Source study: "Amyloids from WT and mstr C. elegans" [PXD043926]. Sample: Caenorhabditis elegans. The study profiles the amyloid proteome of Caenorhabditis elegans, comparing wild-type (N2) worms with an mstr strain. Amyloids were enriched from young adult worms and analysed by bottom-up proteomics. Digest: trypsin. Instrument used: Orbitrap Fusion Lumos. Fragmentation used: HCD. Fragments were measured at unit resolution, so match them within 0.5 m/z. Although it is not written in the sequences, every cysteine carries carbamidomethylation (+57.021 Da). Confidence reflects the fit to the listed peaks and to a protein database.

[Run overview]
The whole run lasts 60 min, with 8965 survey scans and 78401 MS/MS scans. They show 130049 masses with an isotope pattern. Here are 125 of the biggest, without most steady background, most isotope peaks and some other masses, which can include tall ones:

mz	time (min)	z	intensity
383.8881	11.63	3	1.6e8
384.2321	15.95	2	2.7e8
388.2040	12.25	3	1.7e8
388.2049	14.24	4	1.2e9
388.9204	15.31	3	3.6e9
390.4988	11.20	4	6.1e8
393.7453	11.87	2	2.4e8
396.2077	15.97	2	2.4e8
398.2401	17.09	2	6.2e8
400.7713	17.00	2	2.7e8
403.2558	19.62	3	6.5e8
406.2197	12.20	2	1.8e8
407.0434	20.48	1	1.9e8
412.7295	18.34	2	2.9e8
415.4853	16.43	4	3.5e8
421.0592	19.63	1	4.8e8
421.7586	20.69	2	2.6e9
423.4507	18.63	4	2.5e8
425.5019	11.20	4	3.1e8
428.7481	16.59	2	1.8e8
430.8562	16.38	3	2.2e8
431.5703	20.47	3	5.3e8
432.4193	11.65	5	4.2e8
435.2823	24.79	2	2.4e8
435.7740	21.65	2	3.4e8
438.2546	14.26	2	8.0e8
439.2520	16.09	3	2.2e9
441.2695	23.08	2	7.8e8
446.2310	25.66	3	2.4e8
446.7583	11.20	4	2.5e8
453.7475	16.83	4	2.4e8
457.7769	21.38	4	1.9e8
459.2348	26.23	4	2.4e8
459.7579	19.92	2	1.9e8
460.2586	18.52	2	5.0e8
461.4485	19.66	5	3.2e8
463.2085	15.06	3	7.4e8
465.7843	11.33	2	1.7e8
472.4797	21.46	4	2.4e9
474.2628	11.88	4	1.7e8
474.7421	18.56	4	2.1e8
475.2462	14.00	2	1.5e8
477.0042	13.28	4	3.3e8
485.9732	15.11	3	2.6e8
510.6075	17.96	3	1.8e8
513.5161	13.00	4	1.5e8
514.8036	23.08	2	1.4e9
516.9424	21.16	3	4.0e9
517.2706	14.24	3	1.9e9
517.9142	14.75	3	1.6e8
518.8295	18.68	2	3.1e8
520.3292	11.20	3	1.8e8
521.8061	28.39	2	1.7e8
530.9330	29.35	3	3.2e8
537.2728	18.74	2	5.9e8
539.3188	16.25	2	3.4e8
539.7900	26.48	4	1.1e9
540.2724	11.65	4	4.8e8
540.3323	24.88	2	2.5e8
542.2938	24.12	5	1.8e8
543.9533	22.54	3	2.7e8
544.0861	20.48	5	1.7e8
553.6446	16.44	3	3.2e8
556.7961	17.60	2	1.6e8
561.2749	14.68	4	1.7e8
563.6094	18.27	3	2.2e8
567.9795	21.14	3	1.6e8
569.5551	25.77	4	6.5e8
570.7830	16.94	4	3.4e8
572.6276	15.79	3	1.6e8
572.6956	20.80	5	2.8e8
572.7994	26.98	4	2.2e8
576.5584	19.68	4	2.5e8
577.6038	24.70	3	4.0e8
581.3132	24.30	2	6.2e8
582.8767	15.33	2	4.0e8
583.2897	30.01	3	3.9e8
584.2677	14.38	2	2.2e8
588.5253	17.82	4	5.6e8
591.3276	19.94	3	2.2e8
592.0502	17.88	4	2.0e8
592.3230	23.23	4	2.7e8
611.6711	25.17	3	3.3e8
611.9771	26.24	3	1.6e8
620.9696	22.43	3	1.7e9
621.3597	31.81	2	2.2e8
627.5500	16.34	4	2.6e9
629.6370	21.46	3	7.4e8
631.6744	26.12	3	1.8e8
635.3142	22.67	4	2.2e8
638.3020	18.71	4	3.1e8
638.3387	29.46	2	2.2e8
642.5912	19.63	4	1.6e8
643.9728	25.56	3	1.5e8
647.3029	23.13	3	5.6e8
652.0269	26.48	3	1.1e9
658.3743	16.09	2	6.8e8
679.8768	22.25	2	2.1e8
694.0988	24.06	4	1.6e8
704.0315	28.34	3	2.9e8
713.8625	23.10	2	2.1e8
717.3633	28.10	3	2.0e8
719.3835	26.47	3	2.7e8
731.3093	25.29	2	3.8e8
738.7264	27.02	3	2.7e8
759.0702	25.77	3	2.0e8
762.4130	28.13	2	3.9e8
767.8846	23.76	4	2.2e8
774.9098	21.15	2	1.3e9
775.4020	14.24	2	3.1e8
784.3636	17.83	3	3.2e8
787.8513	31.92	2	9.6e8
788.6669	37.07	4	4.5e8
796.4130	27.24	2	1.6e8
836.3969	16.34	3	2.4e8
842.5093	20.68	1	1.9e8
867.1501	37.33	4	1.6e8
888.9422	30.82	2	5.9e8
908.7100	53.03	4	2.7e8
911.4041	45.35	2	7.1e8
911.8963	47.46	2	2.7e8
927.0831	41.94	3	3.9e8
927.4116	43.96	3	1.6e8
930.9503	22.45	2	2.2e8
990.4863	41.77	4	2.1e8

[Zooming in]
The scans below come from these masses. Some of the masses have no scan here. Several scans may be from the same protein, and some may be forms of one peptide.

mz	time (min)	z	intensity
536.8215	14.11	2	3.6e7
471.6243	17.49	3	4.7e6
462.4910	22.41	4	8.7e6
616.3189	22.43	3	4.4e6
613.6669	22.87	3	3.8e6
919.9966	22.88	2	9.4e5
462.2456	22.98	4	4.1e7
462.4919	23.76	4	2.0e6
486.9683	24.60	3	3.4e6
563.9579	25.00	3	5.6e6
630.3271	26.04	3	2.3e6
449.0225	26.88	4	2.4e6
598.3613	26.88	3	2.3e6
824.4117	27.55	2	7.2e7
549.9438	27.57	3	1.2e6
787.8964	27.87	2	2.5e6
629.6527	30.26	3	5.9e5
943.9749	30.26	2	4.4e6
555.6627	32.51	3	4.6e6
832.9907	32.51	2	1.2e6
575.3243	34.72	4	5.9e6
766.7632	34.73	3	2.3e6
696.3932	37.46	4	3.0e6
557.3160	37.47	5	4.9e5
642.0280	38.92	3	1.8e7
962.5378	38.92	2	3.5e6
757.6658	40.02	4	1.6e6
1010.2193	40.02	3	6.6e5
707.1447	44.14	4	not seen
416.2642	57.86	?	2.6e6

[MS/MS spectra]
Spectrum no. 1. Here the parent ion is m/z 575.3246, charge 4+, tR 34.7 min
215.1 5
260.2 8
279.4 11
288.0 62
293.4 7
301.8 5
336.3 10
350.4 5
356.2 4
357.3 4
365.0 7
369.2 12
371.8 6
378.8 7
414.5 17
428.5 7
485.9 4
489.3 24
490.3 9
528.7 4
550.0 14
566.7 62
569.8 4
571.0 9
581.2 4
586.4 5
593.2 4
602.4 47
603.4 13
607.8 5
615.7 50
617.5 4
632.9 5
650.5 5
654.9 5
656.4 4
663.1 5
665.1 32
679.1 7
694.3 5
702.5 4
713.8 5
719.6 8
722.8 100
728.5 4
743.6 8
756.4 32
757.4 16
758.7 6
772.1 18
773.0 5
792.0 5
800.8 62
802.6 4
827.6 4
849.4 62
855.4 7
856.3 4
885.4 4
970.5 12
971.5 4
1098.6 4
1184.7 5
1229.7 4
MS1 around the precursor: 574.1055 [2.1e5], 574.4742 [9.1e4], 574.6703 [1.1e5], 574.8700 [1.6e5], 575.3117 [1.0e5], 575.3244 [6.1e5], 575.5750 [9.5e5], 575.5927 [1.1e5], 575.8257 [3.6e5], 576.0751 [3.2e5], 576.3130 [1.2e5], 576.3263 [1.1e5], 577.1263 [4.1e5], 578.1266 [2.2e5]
Assignments: 260.2 y2; 301.8 b5 2+; 485.9 b9 2+; 489.3 b4; 490.3 b4 M+1; 550.0 y9 2+; 566.7 y15 3+; 571.0 p-H2O 4+; 602.4 b5; 603.4 b5 M+1; 615.7 y10 2+; 665.1 y11 2+; 722.8 y12 2+; 728.5 a7; 756.4 b7 or y6; 772.1 y13 2+ or b14 2+; 800.8 y14 2+; 849.4 y15 2+; 855.4 b8; 856.3 b8 M+1; 970.5 b9; 971.5 b9 M+1; 1098.6 y9; 1229.7 y10
Proposed peptide: AFRNIPGVDVMNVERLNLLK (almost certain, 99%)
From: Large ribosomal subunit protein uL4 (rpl-4, O02056)

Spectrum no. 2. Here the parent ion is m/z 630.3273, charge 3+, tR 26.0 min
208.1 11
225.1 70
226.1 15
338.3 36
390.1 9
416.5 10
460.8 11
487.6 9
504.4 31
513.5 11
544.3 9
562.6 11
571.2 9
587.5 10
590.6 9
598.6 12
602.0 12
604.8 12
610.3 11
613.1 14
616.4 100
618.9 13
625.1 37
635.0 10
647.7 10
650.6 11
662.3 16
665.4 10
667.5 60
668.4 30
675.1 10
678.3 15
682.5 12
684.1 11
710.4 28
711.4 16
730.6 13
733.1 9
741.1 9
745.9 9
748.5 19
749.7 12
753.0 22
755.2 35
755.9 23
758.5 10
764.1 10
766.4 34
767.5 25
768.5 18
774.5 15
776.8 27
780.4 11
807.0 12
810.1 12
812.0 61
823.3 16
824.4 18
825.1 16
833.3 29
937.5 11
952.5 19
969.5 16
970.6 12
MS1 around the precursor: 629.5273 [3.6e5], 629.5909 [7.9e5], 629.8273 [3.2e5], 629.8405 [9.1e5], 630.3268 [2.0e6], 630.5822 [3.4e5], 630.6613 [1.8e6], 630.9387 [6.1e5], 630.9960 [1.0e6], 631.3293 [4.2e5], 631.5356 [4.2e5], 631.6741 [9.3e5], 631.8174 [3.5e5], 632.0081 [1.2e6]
Assignments: 225.1 b2; 338.3 b3; 504.4 y4; 562.6 b9 2+; 590.6 y9 2+; 667.5 y5; 668.4 y5 M+1; 710.4 b6; 711.4 b6 M+1; 766.4 y6; 937.5 y7; 952.5 b8
Proposed peptide: SHLWADIEK(carb)VYNSKR (highly likely, 90%)
From: Large ribosomal subunit protein uL4 (rpl-4, O02056)

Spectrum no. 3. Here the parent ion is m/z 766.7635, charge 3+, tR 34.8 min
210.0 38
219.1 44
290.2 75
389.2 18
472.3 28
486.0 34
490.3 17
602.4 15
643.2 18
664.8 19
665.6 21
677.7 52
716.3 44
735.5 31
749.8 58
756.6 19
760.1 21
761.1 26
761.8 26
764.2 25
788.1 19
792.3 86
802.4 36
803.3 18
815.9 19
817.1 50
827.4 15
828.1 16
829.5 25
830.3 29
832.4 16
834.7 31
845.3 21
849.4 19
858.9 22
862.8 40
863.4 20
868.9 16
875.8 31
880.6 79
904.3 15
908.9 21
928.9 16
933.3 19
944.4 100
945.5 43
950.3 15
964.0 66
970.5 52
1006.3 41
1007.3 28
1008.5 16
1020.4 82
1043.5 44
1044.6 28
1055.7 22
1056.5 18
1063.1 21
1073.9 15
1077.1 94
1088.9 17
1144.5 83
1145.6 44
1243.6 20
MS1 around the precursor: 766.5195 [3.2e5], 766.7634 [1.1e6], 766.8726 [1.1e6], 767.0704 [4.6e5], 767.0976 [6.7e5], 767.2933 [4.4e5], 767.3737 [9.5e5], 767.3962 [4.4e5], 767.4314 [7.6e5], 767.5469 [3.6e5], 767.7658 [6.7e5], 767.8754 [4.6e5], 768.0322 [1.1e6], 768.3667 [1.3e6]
Same neutral mass as scan 1, in a different charge state and at about the same time. Shared peaks include that scan's b5, b9, b9 2+, y11 2+ and y15 2+.
Assignments: 219.1 b2; 472.3 b4-NH3; 486.0 b9 2+; 602.4 b5; 664.8 y11 2+; 756.6 y6 or b7; 761.1 p-H2O 3+; 849.4 y15 2+; 964.0 b17 2+; 970.5 b9; 1020.4 b18 2+
Proposed peptide: AFRNIPGVDVMNVERLNLLK (highly likely, 90%)
From: Large ribosomal subunit protein uL4 (rpl-4, O02056)

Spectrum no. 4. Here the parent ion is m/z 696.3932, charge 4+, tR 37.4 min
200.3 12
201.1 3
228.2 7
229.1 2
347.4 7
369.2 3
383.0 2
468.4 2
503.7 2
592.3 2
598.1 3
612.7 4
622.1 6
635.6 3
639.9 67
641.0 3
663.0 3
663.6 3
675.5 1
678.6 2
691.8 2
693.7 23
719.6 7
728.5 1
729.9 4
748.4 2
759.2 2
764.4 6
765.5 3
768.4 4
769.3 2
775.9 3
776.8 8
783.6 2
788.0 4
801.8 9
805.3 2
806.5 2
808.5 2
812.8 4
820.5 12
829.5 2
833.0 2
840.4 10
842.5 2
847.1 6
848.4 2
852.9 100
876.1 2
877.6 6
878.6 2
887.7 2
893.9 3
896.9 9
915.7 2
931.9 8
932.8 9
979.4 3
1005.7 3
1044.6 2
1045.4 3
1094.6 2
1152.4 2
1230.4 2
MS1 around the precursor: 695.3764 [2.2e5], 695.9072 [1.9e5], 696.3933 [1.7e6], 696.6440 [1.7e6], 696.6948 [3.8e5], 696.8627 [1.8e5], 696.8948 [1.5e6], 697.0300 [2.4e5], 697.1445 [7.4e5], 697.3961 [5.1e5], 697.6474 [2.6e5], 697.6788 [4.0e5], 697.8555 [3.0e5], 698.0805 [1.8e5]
Assignments: 228.2 b2; 347.4 y7 2+; 663.0 b12 2+; 719.6 b13 2+; 764.4 y8; 765.5 y8 M+1; 820.5 y23 3+; 852.9 y24 3+; 877.6 y9; 878.6 y9 M+1; 979.4 y18 2+; 1005.7 y10
Proposed peptide: NIPGVDVMNVERLNLLKLAPGGHLGR (almost certain, 99%)
From: Large ribosomal subunit protein uL4 (rpl-4, O02056)

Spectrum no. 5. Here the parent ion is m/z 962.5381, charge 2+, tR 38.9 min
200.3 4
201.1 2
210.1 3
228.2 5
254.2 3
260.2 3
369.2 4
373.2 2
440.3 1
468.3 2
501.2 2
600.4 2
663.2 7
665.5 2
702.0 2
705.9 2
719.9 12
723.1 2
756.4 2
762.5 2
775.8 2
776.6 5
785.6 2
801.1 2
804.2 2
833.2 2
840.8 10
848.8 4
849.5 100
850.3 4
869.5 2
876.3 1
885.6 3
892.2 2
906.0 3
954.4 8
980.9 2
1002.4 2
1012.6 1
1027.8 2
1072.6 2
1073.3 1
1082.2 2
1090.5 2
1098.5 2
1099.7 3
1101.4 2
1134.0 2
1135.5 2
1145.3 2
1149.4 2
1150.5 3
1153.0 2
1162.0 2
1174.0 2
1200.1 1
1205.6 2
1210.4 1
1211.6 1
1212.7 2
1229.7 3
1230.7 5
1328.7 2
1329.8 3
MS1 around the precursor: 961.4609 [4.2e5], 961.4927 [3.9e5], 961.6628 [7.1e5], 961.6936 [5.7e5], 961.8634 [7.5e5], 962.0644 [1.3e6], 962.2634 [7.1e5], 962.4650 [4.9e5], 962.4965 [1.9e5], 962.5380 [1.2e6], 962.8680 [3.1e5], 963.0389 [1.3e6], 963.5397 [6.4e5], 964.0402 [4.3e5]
Relative to scan 1, this peptide measures about 374.21 Da lighter. The peaks in common include that scan's y2 and y10. Shifted by that mass: scan 1's b5 to 228.2 (b2 here).
Assignments: 200.3 a2; 210.1 b2-H2O; 228.2 b2; 260.2 y2; 719.9 b13 2+; 776.6 b14 2+; 885.6 y7; 954.4 p-NH3 2+; 1150.5 b11-H2O; 1229.7 y10
Proposed peptide: NIPGVDVMNVERLNLLK (almost certain, 99%)
From: Large ribosomal subunit protein uL4 (rpl-4, O02056)

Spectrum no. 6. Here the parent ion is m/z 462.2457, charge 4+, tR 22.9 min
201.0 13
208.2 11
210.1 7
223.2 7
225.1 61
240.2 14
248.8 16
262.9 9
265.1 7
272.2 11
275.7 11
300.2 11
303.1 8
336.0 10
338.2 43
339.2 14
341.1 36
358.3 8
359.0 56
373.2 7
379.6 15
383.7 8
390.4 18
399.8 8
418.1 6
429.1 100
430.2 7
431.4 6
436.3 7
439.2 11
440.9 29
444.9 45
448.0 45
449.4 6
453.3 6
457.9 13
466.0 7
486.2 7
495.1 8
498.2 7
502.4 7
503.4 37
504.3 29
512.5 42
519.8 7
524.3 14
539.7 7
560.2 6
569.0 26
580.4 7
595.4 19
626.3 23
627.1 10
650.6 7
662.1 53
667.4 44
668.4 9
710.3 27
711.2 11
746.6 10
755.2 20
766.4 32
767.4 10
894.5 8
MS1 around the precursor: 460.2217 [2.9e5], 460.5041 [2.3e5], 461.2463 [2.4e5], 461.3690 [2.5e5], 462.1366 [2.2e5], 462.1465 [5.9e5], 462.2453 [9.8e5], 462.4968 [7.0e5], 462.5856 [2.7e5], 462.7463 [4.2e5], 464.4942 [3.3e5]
Relative to scan 2, the neutral mass is about 43.01 Da lighter. Shared peaks include scan 2's b2, b3, b6, y4, y5 and y6. Shifted by that mass, divided by the ion's charge: that scan's y7 to 894.5, y9 2+ to 569.0.
Assignments: 225.1 b2; 262.9 b4 2+; 303.1 y2; 338.2 b3; 373.2 y3-NH3; 383.7 y6 2+; 390.4 y3; 448.0 y7 2+; 457.9 p-H2O 4+; 504.3 y4; 512.5 y8 2+; 524.3 b4; 569.0 y9 2+; 595.4 b5; 626.3 y10 2+; 662.1 y11 2+; 667.4 y5; 668.4 y5 M+1; 710.3 b6; 711.2 b6 M+1; 755.2 y12 2+; 766.4 y6; 767.4 y6 M+1; 894.5 y7
Proposed peptide: SHLWADIEKVYNSKR (almost certain, 99%)
From: Large ribosomal subunit protein uL4 (rpl-4, O02056)

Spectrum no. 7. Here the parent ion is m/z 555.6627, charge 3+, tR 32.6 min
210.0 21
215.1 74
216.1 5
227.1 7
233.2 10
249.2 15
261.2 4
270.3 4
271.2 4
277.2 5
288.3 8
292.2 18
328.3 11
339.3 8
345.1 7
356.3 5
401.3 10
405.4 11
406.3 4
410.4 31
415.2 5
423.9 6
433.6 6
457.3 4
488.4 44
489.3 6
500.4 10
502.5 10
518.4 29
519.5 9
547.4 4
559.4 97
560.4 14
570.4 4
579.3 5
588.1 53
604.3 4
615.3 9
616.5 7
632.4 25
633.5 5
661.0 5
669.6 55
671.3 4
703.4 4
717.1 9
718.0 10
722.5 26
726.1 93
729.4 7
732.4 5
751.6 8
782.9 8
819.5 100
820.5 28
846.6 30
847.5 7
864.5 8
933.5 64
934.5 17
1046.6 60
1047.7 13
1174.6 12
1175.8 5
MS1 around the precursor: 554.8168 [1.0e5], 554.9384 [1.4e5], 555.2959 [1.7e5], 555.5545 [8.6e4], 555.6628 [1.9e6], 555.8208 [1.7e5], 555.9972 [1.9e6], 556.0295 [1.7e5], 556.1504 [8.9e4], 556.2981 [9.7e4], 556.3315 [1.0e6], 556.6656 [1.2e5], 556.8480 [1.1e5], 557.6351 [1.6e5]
Assignments: 215.1 b2; 270.3 y2-H2O; 271.2 y2-NH3; 288.3 y2; 328.3 b3; 401.3 y3; 410.4 y7 2+; 423.9 b7 2+; 488.4 y4; 489.3 y4 M+1; 559.4 y5; 560.4 y5 M+1; 588.1 y10 2+; 669.6 y11 2+; 717.1 y12-H2O 2+; 722.5 y6; 726.1 y12 2+; 732.4 b6; 782.9 y13 2+; 819.5 y7; 820.5 y7 M+1; 846.6 b7; 847.5 b7 M+1; 933.5 y8; 934.5 y8 M+1; 1046.6 y9; 1047.7 y9 M+1; 1174.6 y10; 1175.8 y10 M+1
Proposed peptide: TLLYKLNPYASILR (almost certain, 99%)
From: Large ribosomal subunit protein uL4 (rpl-4, O02056)

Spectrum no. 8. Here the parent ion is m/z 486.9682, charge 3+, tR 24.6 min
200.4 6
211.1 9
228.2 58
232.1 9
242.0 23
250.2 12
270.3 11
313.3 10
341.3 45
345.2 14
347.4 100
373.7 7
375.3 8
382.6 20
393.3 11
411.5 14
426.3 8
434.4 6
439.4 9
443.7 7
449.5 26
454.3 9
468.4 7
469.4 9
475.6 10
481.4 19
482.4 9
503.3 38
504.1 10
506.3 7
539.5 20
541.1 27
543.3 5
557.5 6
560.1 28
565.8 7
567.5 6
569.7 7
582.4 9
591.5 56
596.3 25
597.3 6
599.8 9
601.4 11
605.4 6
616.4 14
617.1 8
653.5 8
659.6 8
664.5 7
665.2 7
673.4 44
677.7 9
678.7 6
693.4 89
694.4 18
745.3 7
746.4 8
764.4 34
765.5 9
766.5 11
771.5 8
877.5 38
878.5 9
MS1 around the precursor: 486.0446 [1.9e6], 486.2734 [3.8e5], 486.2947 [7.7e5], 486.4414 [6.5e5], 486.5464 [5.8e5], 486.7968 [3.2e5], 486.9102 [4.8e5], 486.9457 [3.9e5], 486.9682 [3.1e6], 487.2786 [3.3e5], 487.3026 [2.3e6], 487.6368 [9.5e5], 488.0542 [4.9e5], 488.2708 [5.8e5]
Relative to scan 4, the neutral mass is about 1323.66 Da lighter. Recurring here: that scan's y7 2+, y8 and y9. Moved by the same mass, divided by the ion's charge: that scan's y24 3+ to 411.5 (y12 3+ here).
Assignments: 211.1 b2-NH3; 228.2 b2; 232.1 y2; 270.3 y5 2+; 313.3 a3; 341.3 b3; 345.2 y3; 347.4 y7 2+; 382.6 y8 2+; 411.5 y12 3+; 439.4 y9 2+; 449.5 y13 3+; 454.3 b4; 503.3 y10 2+; 539.5 y5; 560.1 y11 2+; 582.4 b5; 596.3 y6; 597.3 y6 M+1; 605.4 b12-H2O 2+; 616.4 y12 2+; 673.4 y13 2+; 693.4 y7; 694.4 y7 M+1; 764.4 y8; 765.5 y8 M+1; 766.5 b7; 877.5 y9; 878.5 y9 M+1
Proposed peptide: LNLLKLAPGGHLGR (almost certain, 99%)
From: Large ribosomal subunit protein uL4 (rpl-4, O02056)

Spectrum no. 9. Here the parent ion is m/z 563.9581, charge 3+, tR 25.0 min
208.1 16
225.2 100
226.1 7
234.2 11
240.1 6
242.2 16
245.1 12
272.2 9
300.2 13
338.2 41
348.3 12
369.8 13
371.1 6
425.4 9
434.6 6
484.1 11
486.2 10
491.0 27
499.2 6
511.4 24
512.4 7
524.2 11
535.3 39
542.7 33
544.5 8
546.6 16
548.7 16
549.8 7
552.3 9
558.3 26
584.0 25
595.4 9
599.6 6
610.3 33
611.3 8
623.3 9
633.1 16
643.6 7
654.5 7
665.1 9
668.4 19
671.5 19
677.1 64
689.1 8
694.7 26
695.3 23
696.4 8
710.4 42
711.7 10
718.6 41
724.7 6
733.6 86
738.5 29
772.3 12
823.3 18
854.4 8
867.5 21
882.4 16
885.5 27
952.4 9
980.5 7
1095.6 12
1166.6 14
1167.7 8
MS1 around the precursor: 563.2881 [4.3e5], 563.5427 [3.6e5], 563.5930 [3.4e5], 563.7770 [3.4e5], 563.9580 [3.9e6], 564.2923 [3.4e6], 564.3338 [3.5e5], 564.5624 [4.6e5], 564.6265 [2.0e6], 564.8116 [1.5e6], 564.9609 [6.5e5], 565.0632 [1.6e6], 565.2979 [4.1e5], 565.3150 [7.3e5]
Against scan 6, this peptide measures about 156.10 Da lighter. The peaks in common include scan 6's b2, b3, b4, b5 and b6. Shifted by that mass: that scan's y3 to 234.2 (y2 here), y4 to 348.3 (y3 here), y5 to 511.4 (y4 here), y6 to 610.3 (y5 here), y7 to 738.5 (y6 here).
Assignments: 225.2 b2; 234.2 y2; 338.2 b3; 348.3 y3; 369.8 y6 2+; 425.4 y7-H2O 2+; 434.6 y7 2+; 491.0 y8 2+; 511.4 y4; 512.4 y4 M+1; 524.2 b4; 535.3 y13 3+; 548.7 y9 2+; 558.3 p-H2O 3+; 584.0 y10 2+; 595.4 b5; 610.3 y5; 611.3 y5 M+1; 677.1 y11 2+; 710.4 b6; 724.7 y12-H2O 2+; 733.6 y12 2+; 738.5 y6; 772.3 b13 2+; 823.3 b7; 867.5 y7; 952.4 b8; 980.5 y8; 1095.6 y9; 1166.6 y10; 1167.7 y10 M+1
Proposed peptide: SHLWADIEKVYNSK (almost certain, 99%)
From: Large ribosomal subunit protein uL4 (rpl-4, O02056)

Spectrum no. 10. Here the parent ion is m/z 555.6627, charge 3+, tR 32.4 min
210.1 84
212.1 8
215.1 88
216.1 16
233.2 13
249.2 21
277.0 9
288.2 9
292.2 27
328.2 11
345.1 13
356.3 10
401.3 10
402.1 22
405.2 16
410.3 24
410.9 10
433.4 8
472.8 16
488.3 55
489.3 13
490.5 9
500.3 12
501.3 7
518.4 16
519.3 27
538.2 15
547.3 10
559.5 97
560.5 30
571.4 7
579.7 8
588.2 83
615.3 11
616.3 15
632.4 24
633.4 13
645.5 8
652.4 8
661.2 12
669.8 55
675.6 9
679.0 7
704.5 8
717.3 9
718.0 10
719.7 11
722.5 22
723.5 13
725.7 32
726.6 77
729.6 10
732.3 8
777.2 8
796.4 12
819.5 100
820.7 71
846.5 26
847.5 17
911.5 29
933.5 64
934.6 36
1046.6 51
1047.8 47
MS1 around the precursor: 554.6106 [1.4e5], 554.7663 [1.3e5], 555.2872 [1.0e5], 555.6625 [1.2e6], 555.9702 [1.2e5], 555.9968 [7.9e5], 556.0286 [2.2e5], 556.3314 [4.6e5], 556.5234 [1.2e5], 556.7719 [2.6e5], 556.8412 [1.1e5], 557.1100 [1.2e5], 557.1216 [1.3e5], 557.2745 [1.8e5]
The same precursor as scan 7 and at about the same time. The peaks in common include that scan's y6, y7, y7 2+, y8, y9, y10 2+, y11 2+ and y12 2+.
Assignments: 215.1 b2; 288.2 y2; 328.2 b3; 401.3 y3; 410.3 y7 2+; 472.8 b8 2+; 488.3 y4; 489.3 y4 M+1; 559.5 y5; 560.5 y5 M+1; 588.2 y10 2+; 669.8 y11 2+; 722.5 y6; 723.5 y6 M+1; 725.7 y12 2+; 819.5 y7; 846.5 b7; 847.5 b7 M+1; 933.5 y8; 934.6 y8 M+1; 1046.6 y9
Proposed peptide: TLLYKLNPYASILR (almost certain, 99%)
From: Large ribosomal subunit protein uL4 (rpl-4, O02056)

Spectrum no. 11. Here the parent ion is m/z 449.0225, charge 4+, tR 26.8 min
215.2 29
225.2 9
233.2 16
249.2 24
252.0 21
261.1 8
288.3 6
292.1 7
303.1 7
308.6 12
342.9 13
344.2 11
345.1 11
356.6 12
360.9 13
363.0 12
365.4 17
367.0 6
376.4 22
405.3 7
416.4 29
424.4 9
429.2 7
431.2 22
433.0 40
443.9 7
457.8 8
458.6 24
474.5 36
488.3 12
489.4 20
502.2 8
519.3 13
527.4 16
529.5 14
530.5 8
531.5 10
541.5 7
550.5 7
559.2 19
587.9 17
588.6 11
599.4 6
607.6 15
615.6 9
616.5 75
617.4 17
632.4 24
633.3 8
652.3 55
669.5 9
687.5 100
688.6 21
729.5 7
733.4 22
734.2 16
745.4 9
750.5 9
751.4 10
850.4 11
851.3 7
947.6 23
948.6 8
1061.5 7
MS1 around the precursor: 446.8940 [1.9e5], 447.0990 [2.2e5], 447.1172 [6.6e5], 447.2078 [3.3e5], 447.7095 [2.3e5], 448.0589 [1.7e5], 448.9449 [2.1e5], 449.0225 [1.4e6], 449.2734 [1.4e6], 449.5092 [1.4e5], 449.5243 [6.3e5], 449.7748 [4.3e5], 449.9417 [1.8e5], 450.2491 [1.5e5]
Compared with scan 7, this peptide measures about 128.09 Da heavier. The peaks in common include that scan's b2. Shifted by that mass: that scan's y2 to 416.4 (y3 here), y3 to 529.5 (y4 here), y4 to 616.5 (y5 here), y5 to 687.5 (y6 here), y7 to 947.6 (y8 here).
Assignments: 215.2 b2; 303.1 y2; 367.0 b6 2+; 416.4 y3; 474.5 y8 2+; 529.5 y4; 531.5 y9 2+; 587.9 y10 2+; 599.4 y5-NH3; 616.5 y5; 617.4 y5 M+1; 652.3 y11 2+; 669.5 y6-H2O; 687.5 y6; 688.6 y6 M+1; 733.4 y12 2+; 947.6 y8; 948.6 y8 M+1; 1061.5 y9
Proposed peptide: TLLYKLNPYASILRK (almost certain, 99%)
From: Large ribosomal subunit protein uL4 (rpl-4, O02056)

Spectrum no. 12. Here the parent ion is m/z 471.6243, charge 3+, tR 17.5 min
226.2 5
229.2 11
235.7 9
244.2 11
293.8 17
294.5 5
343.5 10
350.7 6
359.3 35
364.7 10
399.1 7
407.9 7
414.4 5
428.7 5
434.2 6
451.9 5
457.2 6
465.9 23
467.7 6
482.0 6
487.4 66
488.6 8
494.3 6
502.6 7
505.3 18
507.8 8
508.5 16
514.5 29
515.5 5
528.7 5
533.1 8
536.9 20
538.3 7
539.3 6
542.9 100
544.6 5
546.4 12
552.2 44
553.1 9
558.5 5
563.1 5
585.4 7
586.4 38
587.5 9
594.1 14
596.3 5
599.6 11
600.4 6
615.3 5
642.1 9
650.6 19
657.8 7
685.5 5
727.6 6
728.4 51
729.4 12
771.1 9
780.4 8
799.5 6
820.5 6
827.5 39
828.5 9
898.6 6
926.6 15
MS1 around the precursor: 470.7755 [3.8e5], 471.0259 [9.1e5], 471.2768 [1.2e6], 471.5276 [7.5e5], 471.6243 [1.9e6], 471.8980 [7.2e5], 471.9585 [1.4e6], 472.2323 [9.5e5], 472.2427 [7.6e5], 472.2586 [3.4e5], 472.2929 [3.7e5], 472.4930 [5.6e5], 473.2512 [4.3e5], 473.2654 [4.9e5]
Assignments: 229.2 y6 3+; 235.7 b4 2+; 244.2 y4 2+; 293.8 y5 2+; 343.5 y6 2+; 359.3 y3; 364.7 b6 2+; 407.9 y7 2+; 414.4 b7 2+; 465.9 p-H2O 3+; 487.4 y4; 488.6 y4 M+1; 586.4 y5; 587.5 y5 M+1; 594.1 y10 2+; 650.6 y11 2+; 685.5 y6; 728.4 b6; 729.4 b6 M+1; 827.5 b7; 828.5 b7 M+1; 926.6 b8
Proposed peptide: IIRSEEVVKAIR (almost certain, 99%)
From: Large ribosomal subunit protein uL4 (rpl-4, O02056)

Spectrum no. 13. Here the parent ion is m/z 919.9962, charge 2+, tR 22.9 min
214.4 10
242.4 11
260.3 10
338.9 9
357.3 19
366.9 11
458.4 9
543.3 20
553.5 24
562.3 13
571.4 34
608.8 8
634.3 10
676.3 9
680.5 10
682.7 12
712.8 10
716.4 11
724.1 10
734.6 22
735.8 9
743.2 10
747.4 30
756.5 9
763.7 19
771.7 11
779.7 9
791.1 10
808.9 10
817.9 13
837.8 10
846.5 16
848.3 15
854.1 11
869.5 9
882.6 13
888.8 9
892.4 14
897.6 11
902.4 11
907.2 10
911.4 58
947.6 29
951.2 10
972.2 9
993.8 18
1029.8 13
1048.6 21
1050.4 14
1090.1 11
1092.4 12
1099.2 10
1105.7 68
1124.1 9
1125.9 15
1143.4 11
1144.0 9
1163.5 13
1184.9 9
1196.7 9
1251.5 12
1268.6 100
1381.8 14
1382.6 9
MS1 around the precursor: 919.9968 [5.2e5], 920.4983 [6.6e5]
Assignments: 214.4 a2; 242.4 b2; 260.3 y2; 357.3 b3; 458.4 b4; 543.3 a5; 553.5 y11 2+ or b5-H2O; 562.3 y5; 571.4 b5; 676.3 y6; 716.4 b6-H2O; 734.6 b6; 735.8 b6 M+1; 747.4 y7; 846.5 y8; 892.4 b8; 911.4 p-H2O 2+; 947.6 y9; 1048.6 y10; 1092.4 b10; 1105.7 y11; 1163.5 b11; 1268.6 y12; 1381.8 y13
Proposed peptide: KLDTIYGTTVANSSQLK (almost certain, 99%)
From: Large ribosomal subunit protein uL4 (rpl-4, O02056)

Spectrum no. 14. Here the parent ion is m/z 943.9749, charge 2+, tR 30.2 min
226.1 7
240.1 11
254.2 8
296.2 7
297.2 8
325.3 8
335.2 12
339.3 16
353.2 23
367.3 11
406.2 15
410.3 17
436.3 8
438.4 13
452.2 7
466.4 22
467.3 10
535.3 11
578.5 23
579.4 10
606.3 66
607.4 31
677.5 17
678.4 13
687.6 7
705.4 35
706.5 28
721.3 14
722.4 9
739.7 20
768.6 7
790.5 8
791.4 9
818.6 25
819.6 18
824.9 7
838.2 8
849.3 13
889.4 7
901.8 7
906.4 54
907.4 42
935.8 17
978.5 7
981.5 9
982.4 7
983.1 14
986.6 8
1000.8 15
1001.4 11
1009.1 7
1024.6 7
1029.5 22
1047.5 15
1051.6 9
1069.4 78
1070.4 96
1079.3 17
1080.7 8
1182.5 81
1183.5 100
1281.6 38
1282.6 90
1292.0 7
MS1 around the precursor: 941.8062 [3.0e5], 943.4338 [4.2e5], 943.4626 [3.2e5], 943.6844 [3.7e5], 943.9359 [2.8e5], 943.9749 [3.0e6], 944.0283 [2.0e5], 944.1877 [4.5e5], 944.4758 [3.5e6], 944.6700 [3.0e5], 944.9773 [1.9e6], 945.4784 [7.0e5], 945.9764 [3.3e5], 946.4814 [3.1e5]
Assignments: 240.1 b2; 325.3 a3; 335.2 b3-H2O; 353.2 b3; 406.2 y3; 410.3 b4; 535.3 y4; 578.5 a6; 606.3 b6 or y5; 677.5 a7; 687.6 b7-H2O; 705.4 b7; 721.3 y6; 790.5 a8; 818.6 b8; 824.9 y15 2+; 849.3 y7; 889.4 y8-NH3; 906.4 y8; 981.5 b9; 982.4 b9 M+1; 1069.4 y9; 1182.5 y10; 1281.6 y11
Proposed peptide: (pyro)-QKLGPVVIYGQDAECAR (almost certain, 99%)
From: Large ribosomal subunit protein uL4 (rpl-4, O02056)

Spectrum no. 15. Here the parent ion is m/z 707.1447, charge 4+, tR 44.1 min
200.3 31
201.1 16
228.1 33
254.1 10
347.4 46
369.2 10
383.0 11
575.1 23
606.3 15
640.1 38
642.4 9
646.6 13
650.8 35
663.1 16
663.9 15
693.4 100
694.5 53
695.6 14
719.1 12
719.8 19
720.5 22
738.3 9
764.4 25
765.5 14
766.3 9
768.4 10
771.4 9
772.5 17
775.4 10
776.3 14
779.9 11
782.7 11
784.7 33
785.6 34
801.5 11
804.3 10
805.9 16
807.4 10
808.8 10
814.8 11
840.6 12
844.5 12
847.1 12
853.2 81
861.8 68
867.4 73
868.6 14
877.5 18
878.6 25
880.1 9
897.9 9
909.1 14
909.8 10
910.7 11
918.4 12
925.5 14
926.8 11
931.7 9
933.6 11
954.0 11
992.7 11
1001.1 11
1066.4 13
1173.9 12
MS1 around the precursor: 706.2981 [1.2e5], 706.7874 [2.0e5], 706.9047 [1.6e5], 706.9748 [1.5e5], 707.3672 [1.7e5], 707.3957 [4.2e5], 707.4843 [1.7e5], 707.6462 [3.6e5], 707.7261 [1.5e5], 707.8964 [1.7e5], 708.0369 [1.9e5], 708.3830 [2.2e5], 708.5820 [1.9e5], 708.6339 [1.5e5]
Assignments: 200.3 a2; 228.1 b2; 347.4 y7 2+; 650.8 b17 3+; 663.1 b12 2+; 693.4 y7; 694.5 y7 M+1; 719.8 b13 2+; 764.4 y8; 765.5 y8 M+1; 877.5 y9; 1066.4 y19 2+
Proposed peptide: NIPGVDVMNVERLNLLK(carb)LAPGGHLGR (less likely, 30%) or none of these (more likely than not, 70%)
From: Large ribosomal subunit protein uL4 (rpl-4, O02056), if the peptide is right

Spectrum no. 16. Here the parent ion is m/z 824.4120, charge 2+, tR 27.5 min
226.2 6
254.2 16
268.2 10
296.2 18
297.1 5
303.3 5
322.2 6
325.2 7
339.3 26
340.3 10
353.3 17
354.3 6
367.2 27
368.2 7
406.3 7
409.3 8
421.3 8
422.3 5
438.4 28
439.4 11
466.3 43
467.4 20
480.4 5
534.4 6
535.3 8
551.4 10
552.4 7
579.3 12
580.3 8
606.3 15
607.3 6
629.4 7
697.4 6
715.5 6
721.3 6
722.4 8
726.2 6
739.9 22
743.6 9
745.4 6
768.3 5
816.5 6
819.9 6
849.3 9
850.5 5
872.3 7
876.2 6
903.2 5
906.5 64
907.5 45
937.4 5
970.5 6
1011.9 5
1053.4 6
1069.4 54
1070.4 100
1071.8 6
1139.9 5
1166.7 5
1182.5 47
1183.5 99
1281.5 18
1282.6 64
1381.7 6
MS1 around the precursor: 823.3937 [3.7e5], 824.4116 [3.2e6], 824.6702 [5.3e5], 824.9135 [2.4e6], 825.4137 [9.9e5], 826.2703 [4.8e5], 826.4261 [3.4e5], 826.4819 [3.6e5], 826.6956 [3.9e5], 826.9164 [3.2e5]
Relative to scan 14, the neutral mass is about 239.13 Da lighter. Recurring here: scan 14's y3, y6, y7, y8, y9, y10 and y11. Shifted by that mass: scan 14's b7 to 466.3 (b5 here), b8 to 579.3 (b6 here).
Assignments: 268.2 b3; 339.3 a4; 367.2 b4; 368.2 b4 M+1; 406.3 y3; 438.4 a5; 466.3 b5; 551.4 a6; 579.3 b6; 606.3 y5; 607.3 y5 M+1; 721.3 y6; 849.3 y7; 850.5 y7 M+1; 906.5 y8; 907.5 y8 M+1; 1069.4 y9; 1182.5 y10; 1281.5 y11
Proposed peptide: LGPVVIYGQDAECAR (almost certain, 99%)
From: Large ribosomal subunit protein uL4 (rpl-4, O02056)

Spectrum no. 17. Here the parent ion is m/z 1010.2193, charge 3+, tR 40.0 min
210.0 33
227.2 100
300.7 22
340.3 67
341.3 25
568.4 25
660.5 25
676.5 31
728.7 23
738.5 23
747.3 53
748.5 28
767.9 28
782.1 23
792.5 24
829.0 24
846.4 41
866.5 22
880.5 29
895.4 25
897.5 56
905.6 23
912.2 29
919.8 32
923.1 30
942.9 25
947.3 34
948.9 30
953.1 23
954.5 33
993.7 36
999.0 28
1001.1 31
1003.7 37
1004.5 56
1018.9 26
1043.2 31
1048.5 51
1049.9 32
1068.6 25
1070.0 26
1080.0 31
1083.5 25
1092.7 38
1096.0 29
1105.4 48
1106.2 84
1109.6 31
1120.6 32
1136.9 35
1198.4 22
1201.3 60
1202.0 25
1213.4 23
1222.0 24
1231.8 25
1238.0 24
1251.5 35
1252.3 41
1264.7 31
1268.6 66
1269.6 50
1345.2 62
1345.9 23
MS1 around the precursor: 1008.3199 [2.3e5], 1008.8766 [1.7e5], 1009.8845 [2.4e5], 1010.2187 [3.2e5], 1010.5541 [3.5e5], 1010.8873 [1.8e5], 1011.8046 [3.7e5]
Assignments: 227.2 b2; 340.3 b3; 676.5 y6; 747.3 y7; 748.5 y7 M+1; 846.4 y8; 880.5 b15 2+; 919.8 y17 2+; 947.3 y9; 953.1 b16-H2O 2+; 1048.5 y10; 1105.4 y11; 1136.9 y21 2+; 1201.3 y22 2+; 1251.5 y23 2+; 1268.6 y12; 1269.6 y12 M+1
Proposed peptide: LIIWTESAFKKLDTIYGTTVANSSQLK isolated at M+1 (almost certain, 99%)
From: Large ribosomal subunit protein uL4 (rpl-4, O02056)

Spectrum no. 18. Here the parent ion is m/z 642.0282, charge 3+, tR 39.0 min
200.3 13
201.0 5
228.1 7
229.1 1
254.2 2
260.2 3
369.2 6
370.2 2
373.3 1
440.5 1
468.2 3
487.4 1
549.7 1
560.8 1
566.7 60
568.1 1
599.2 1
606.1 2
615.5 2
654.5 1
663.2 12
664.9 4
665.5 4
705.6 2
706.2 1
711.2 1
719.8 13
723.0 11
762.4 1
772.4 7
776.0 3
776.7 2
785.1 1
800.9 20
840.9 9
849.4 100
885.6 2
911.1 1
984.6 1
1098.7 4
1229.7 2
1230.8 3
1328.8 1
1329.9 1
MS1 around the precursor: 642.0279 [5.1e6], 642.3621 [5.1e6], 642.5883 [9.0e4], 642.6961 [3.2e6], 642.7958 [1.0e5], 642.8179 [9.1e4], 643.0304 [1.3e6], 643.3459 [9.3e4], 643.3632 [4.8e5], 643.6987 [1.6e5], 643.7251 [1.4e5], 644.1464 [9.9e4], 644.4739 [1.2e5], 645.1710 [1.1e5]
Same neutral mass as scan 5, at another charge and at about the same time. Shared peaks include that scan's b2, b13 2+, b14 2+, y2 and y10.
Assignments: 200.3 a2; 228.1 b2; 260.2 y2; 566.7 y15 3+; 663.2 b12 2+; 664.9 y11 2+; 719.8 b13 2+; 772.4 y13 2+; 776.7 b14 2+; 800.9 y14 2+; 840.9 y15-NH3 2+; 849.4 y15 2+; 984.6 y8; 1098.7 y9; 1229.7 y10; 1328.8 y11; 1329.9 y11 M+1
Proposed peptide: NIPGVDVMNVERLNLLK (almost certain, 99%)
From: Large ribosomal subunit protein uL4 (rpl-4, O02056)

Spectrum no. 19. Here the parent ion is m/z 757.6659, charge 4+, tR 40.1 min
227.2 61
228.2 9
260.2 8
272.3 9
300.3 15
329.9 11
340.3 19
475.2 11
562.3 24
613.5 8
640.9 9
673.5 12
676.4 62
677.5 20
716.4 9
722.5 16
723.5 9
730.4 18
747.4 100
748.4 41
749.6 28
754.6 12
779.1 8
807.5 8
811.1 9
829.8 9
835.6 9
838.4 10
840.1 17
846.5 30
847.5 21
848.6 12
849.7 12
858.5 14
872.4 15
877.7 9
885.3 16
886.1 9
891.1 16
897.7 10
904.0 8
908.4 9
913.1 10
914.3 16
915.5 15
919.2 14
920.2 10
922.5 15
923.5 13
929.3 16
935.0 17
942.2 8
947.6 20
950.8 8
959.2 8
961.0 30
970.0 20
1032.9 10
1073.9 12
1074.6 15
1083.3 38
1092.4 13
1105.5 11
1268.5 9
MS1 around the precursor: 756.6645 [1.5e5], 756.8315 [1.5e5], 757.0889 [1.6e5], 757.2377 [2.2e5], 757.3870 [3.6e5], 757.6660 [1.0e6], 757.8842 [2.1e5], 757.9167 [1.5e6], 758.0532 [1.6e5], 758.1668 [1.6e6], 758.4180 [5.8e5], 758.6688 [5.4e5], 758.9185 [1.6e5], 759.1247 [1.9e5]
Relative to scan 13, the neutral mass is about 1188.66 Da heavier. The peaks in common include scan 13's y2, y5, y6, y7, y8, y9 and y11.
Assignments: 227.2 b2; 260.2 y2; 340.3 b3; 475.2 y4; 562.3 y5; 676.4 y6; 677.5 y6 M+1; 730.4 y7-NH3; 747.4 y7; 748.4 y7 M+1; 846.5 y8; 947.6 y9; 1105.5 y11
Proposed peptide: LIIWTESAFKKLDTIYGTTVANSSQLK (almost certain, 99%)
From: Large ribosomal subunit protein uL4 (rpl-4, O02056)

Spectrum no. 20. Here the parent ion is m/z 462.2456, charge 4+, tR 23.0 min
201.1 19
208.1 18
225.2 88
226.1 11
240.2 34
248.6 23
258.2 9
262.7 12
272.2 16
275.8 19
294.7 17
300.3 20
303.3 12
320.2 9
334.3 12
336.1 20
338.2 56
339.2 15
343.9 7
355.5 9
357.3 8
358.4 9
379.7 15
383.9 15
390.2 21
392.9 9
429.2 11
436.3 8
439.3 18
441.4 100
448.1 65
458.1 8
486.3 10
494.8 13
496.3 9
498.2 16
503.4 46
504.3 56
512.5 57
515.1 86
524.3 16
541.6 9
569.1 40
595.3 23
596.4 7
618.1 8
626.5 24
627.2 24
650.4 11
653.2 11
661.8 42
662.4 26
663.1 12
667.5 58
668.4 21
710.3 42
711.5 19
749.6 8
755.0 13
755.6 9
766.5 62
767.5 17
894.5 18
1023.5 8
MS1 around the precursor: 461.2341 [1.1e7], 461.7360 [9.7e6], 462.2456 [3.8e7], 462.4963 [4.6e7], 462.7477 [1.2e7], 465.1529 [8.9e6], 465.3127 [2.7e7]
The same precursor as scan 6 and at about the same time. The peaks in common include scan 6's y6 2+, y7, y7 2+, y8 2+, y9 2+, y10 2+, y11 2+ and y12 2+.
Assignments: 225.2 b2; 262.7 b4 2+; 303.3 y2; 320.2 b3-H2O; 334.3 y5 2+; 338.2 b3; 383.9 y6 2+; 390.2 y3; 448.1 y7 2+; 458.1 p-H2O 4+; 486.3 y4-H2O or b12 3+; 504.3 y4; 512.5 y8 2+; 524.3 b4; 541.6 y13 3+; 569.1 y9 2+; 595.3 b5; 596.4 b5 M+1; 618.1 y10-NH3 2+; 626.5 y10 2+; 650.4 y5-NH3; 661.8 y11 2+; 667.5 y5; 668.4 y5 M+1; 710.3 b6; 711.5 b6 M+1; 755.0 y12 2+; 766.5 y6; 767.5 y6 M+1; 894.5 y7; 1023.5 y8
Proposed peptide: SHLWADIEKVYNSKR (almost certain, 99%)
From: Large ribosomal subunit protein uL4 (rpl-4, O02056)

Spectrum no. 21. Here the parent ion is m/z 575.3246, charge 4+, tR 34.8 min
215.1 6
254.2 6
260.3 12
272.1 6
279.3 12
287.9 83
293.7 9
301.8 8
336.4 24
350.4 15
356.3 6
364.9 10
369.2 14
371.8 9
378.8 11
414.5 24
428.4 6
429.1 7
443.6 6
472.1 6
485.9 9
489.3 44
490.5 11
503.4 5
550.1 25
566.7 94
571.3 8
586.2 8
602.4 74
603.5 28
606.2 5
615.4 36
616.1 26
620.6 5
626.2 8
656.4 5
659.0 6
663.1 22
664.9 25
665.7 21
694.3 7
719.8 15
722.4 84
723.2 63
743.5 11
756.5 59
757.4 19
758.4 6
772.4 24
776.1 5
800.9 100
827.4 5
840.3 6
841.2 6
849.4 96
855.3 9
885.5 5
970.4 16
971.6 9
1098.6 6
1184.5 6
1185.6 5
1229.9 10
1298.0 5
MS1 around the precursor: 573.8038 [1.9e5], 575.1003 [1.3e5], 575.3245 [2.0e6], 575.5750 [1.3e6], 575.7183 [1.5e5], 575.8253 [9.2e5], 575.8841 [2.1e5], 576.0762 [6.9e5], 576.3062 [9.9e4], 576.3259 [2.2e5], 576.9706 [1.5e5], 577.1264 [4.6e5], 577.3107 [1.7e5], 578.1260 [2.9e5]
The same precursor as scan 1 and at about the same time. The peaks in common include scan 1's y9, y9 2+, y10 2+, y11 2+, y12 2+, y14 2+, y15 2+ and y15 3+.
Assignments: 260.3 y2; 301.8 b5 2+; 350.4 b6 2+; 356.3 y3-NH3; 378.8 b7 2+ or y6 2+; 428.4 b8 2+; 485.9 b9 2+; 489.3 b4; 550.1 y9 2+; 566.7 y15 3+; 602.4 b5; 603.5 b5 M+1; 615.4 y10 2+; 664.9 y11 2+; 722.4 y12 2+; 743.5 y19 3+; 756.5 b7 or y6; 800.9 y14 2+; 849.4 y15 2+; 885.5 y7; 970.4 b9; 971.6 b9 M+1; 1098.6 y9
Proposed peptide: AFRNIPGVDVMNVERLNLLK (almost certain, 99%)
From: Large ribosomal subunit protein uL4 (rpl-4, O02056)

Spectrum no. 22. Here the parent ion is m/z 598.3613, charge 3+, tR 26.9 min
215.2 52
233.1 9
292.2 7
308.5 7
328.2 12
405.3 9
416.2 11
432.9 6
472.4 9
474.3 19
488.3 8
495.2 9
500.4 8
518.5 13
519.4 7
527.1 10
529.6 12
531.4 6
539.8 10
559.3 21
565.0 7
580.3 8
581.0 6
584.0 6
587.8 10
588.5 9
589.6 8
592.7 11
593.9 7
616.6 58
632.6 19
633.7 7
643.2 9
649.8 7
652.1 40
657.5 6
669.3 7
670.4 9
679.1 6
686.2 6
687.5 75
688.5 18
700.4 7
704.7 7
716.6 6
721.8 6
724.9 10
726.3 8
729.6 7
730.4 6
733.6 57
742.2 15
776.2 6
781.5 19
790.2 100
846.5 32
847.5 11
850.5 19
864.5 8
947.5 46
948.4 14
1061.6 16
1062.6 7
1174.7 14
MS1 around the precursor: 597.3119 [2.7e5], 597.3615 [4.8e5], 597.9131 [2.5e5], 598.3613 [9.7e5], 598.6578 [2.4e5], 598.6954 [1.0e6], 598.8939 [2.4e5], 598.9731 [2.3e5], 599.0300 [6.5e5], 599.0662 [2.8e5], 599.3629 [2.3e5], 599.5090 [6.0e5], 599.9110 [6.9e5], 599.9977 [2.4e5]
Same neutral mass as scan 11, in a different charge state and at about the same time. Recurring here: scan 11's y6, y8, y8 2+, y9, y9 2+, y10 2+, y11 2+ and y12 2+.
Assignments: 215.2 b2; 328.2 b3; 416.2 y3; 472.4 b8 2+; 474.3 y8 2+; 527.1 y13 3+; 531.4 y9 2+; 580.3 b10-H2O 2+; 587.8 y10 2+; 592.7 p-H2O 3+; 616.6 y5; 652.1 y11 2+; 669.3 y6-H2O; 670.4 y6-NH3; 687.5 y6; 688.5 y6 M+1; 724.9 y12-NH3 2+ or y12-H2O 2+; 733.6 y12 2+; 790.2 y13 2+; 846.5 b7 or y14 2+; 850.5 y7; 947.5 y8; 948.4 y8 M+1; 1061.6 y9; 1062.6 y9 M+1; 1174.7 y10
Proposed peptide: TLLYKLNPYASILRK (almost certain, 99%)
From: Large ribosomal subunit protein uL4 (rpl-4, O02056)

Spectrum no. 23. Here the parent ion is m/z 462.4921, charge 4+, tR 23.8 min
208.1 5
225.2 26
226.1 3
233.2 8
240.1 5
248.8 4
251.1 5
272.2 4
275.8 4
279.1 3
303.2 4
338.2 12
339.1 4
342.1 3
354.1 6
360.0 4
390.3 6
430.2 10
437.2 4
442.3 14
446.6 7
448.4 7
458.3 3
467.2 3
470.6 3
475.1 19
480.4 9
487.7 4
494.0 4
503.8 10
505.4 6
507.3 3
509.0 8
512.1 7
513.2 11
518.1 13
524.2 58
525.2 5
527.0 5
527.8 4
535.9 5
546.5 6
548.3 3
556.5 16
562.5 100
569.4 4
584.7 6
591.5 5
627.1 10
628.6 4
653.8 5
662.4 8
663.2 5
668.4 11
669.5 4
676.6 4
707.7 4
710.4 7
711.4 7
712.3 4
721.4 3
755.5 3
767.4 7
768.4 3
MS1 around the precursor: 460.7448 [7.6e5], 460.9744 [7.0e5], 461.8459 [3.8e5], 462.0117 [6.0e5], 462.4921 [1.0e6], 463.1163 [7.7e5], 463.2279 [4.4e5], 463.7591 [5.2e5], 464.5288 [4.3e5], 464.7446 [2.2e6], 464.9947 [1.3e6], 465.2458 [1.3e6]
Compared with scan 6, this peptide measures about 0.99 Da heavier. Recurring here: scan 6's b2, b3, b4, b6, y2, y3 and y9 2+.
Assignments: 225.2 b2; 303.2 y2; 338.2 b3; 390.3 y3; 442.3 y11 3+ or b11-H2O 3+; 503.8 y8-H2O 2+; 513.2 y8 2+; 524.2 b4; 525.2 b4 M+1; 569.4 y9 2+; 627.1 y10 2+; 668.4 y5; 669.5 y5 M+1; 710.4 b6; 767.4 y6; 768.4 y6 M+1
Proposed peptide: SHLWADIEKVYN(deam)SKR (highly likely, 95%)
From: Large ribosomal subunit protein uL4 (rpl-4, O02056)

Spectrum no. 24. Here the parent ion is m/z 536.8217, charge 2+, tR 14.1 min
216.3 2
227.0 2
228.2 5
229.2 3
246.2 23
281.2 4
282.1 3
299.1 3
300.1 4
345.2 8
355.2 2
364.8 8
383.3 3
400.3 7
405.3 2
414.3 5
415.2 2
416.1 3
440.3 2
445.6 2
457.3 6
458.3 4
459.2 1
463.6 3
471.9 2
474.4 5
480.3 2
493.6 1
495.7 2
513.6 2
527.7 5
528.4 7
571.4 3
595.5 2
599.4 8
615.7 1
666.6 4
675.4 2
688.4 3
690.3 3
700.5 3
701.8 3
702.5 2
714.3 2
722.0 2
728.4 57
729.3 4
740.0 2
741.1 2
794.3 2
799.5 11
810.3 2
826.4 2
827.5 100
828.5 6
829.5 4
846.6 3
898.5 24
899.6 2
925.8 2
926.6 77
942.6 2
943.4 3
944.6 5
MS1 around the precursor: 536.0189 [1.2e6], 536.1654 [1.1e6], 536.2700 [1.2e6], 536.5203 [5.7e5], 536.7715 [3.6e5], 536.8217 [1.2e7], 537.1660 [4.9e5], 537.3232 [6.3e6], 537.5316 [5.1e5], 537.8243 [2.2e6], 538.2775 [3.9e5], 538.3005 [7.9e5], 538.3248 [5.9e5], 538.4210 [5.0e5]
Compared with scan 12, the neutral mass is about 340.22 Da lighter. Shared peaks include that scan's b6, b6 2+, b7 and b8. Moved by the same mass: that scan's y5 to 246.2 (y2 here), y6 to 345.2 (y3 here).
Assignments: 228.2 y2-H2O; 246.2 y2; 345.2 y3; 364.8 b6 2+; 383.3 b3; 457.3 y4-NH3; 474.4 y4; 599.4 b5; 690.3 y6; 728.4 b6; 729.3 b6 M+1; 799.5 a7; 827.5 b7; 846.6 y7; 898.5 a8; 926.6 b8; 942.6 y8-NH3
Proposed peptide: IIRSEEVVK (almost certain, 99%)
From: Large ribosomal subunit protein uL4 (rpl-4, O02056)

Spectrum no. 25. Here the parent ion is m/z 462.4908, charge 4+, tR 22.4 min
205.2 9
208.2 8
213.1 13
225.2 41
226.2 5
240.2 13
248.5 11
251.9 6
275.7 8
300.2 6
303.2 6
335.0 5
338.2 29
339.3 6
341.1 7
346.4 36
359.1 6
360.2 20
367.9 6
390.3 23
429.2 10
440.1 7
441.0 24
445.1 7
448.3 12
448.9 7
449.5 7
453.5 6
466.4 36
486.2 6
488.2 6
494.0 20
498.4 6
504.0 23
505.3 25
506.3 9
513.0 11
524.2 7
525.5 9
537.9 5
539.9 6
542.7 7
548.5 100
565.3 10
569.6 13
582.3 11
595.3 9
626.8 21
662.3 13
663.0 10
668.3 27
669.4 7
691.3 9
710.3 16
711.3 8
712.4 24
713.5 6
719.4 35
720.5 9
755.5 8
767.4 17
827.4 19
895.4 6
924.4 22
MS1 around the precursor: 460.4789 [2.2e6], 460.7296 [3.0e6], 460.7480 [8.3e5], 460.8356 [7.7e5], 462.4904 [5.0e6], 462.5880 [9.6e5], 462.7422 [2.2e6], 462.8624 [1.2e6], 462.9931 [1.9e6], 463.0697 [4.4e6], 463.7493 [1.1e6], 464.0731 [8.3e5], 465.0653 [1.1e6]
Same precursor as scan 23. The peaks in common include scan 23's b6, y2, y3, y5, y6, y8 2+, y9 2+ and y10 2+.
Assignments: 225.2 b2; 303.2 y2; 338.2 b3; 390.3 y3; 448.3 y7 2+ or b11 3+; 504.0 y8-H2O 2+ or y12 3+; 505.3 y4; 513.0 y8 2+; 524.2 b4; 569.6 y9 2+; 595.3 b5; 626.8 y10 2+; 662.3 y11 2+; 668.3 y5; 669.4 y5 M+1; 710.3 b6; 711.3 b6 M+1; 755.5 y12 2+; 767.4 y6; 895.4 y7
Proposed peptide: SHLWADIEKVYN(deam)SKR (almost certain, 98%)
From: Large ribosomal subunit protein uL4 (rpl-4, O02056)

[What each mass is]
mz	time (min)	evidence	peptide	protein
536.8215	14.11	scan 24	IIRSEEVVK	rpl-4
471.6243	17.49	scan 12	IIRSEEVVKAIR	rpl-4
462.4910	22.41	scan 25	SHLWADIEKVYN(deam)SKR	rpl-4
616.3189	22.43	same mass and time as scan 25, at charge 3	SHLWADIEKVYN(deam)SKR	rpl-4
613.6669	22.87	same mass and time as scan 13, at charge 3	KLDTIYGTTVANSSQLK	rpl-4
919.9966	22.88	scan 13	KLDTIYGTTVANSSQLK	rpl-4
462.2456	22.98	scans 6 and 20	SHLWADIEKVYNSKR	rpl-4
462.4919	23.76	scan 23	SHLWADIEKVYN(deam)SKR	rpl-4
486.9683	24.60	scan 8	LNLLKLAPGGHLGR	rpl-4
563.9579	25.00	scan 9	SHLWADIEKVYNSK	rpl-4
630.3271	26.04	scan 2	SHLWADIEK(carb)VYNSKR	rpl-4
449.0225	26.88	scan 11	TLLYKLNPYASILRK	rpl-4
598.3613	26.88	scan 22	TLLYKLNPYASILRK	rpl-4
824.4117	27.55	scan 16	LGPVVIYGQDAECAR	rpl-4
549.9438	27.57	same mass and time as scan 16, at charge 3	LGPVVIYGQDAECAR	rpl-4
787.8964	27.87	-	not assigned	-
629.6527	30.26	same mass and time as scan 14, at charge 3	(pyro)-QKLGPVVIYGQDAECAR	rpl-4
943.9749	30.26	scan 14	(pyro)-QKLGPVVIYGQDAECAR	rpl-4
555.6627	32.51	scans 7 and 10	TLLYKLNPYASILR	rpl-4
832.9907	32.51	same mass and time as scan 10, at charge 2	TLLYKLNPYASILR	rpl-4
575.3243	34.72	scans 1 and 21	AFRNIPGVDVMNVERLNLLK	rpl-4
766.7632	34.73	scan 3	AFRNIPGVDVMNVERLNLLK	rpl-4
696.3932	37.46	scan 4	NIPGVDVMNVERLNLLKLAPGGHLGR	rpl-4
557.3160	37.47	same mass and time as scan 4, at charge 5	NIPGVDVMNVERLNLLKLAPGGHLGR	rpl-4
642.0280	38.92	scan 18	NIPGVDVMNVERLNLLK	rpl-4
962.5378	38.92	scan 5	NIPGVDVMNVERLNLLK	rpl-4
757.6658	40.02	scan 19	LIIWTESAFKKLDTIYGTTVANSSQLK	rpl-4
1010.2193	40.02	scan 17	LIIWTESAFKKLDTIYGTTVANSSQLK isolated at M+1	rpl-4
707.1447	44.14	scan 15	NIPGVDVMNVERLNLLK(carb)LAPGGHLGR (only a guess)	rpl-4, if the peptide is right
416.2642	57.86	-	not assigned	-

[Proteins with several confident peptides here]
- Scans 1, 2, 3, 4, 5, 6, 7, 8, 9, 10, 11, 12, 13, 14, 16, 17, 18, 19, 20, 21, 22, 23, 24 and 25: 14 peptides of Large ribosomal subunit protein uL4 (rpl-4, O02056). These scans cover residues 173-187, 202-274, 292-303 and 323-337 of its 345 residues. Scan 15 may belong here too.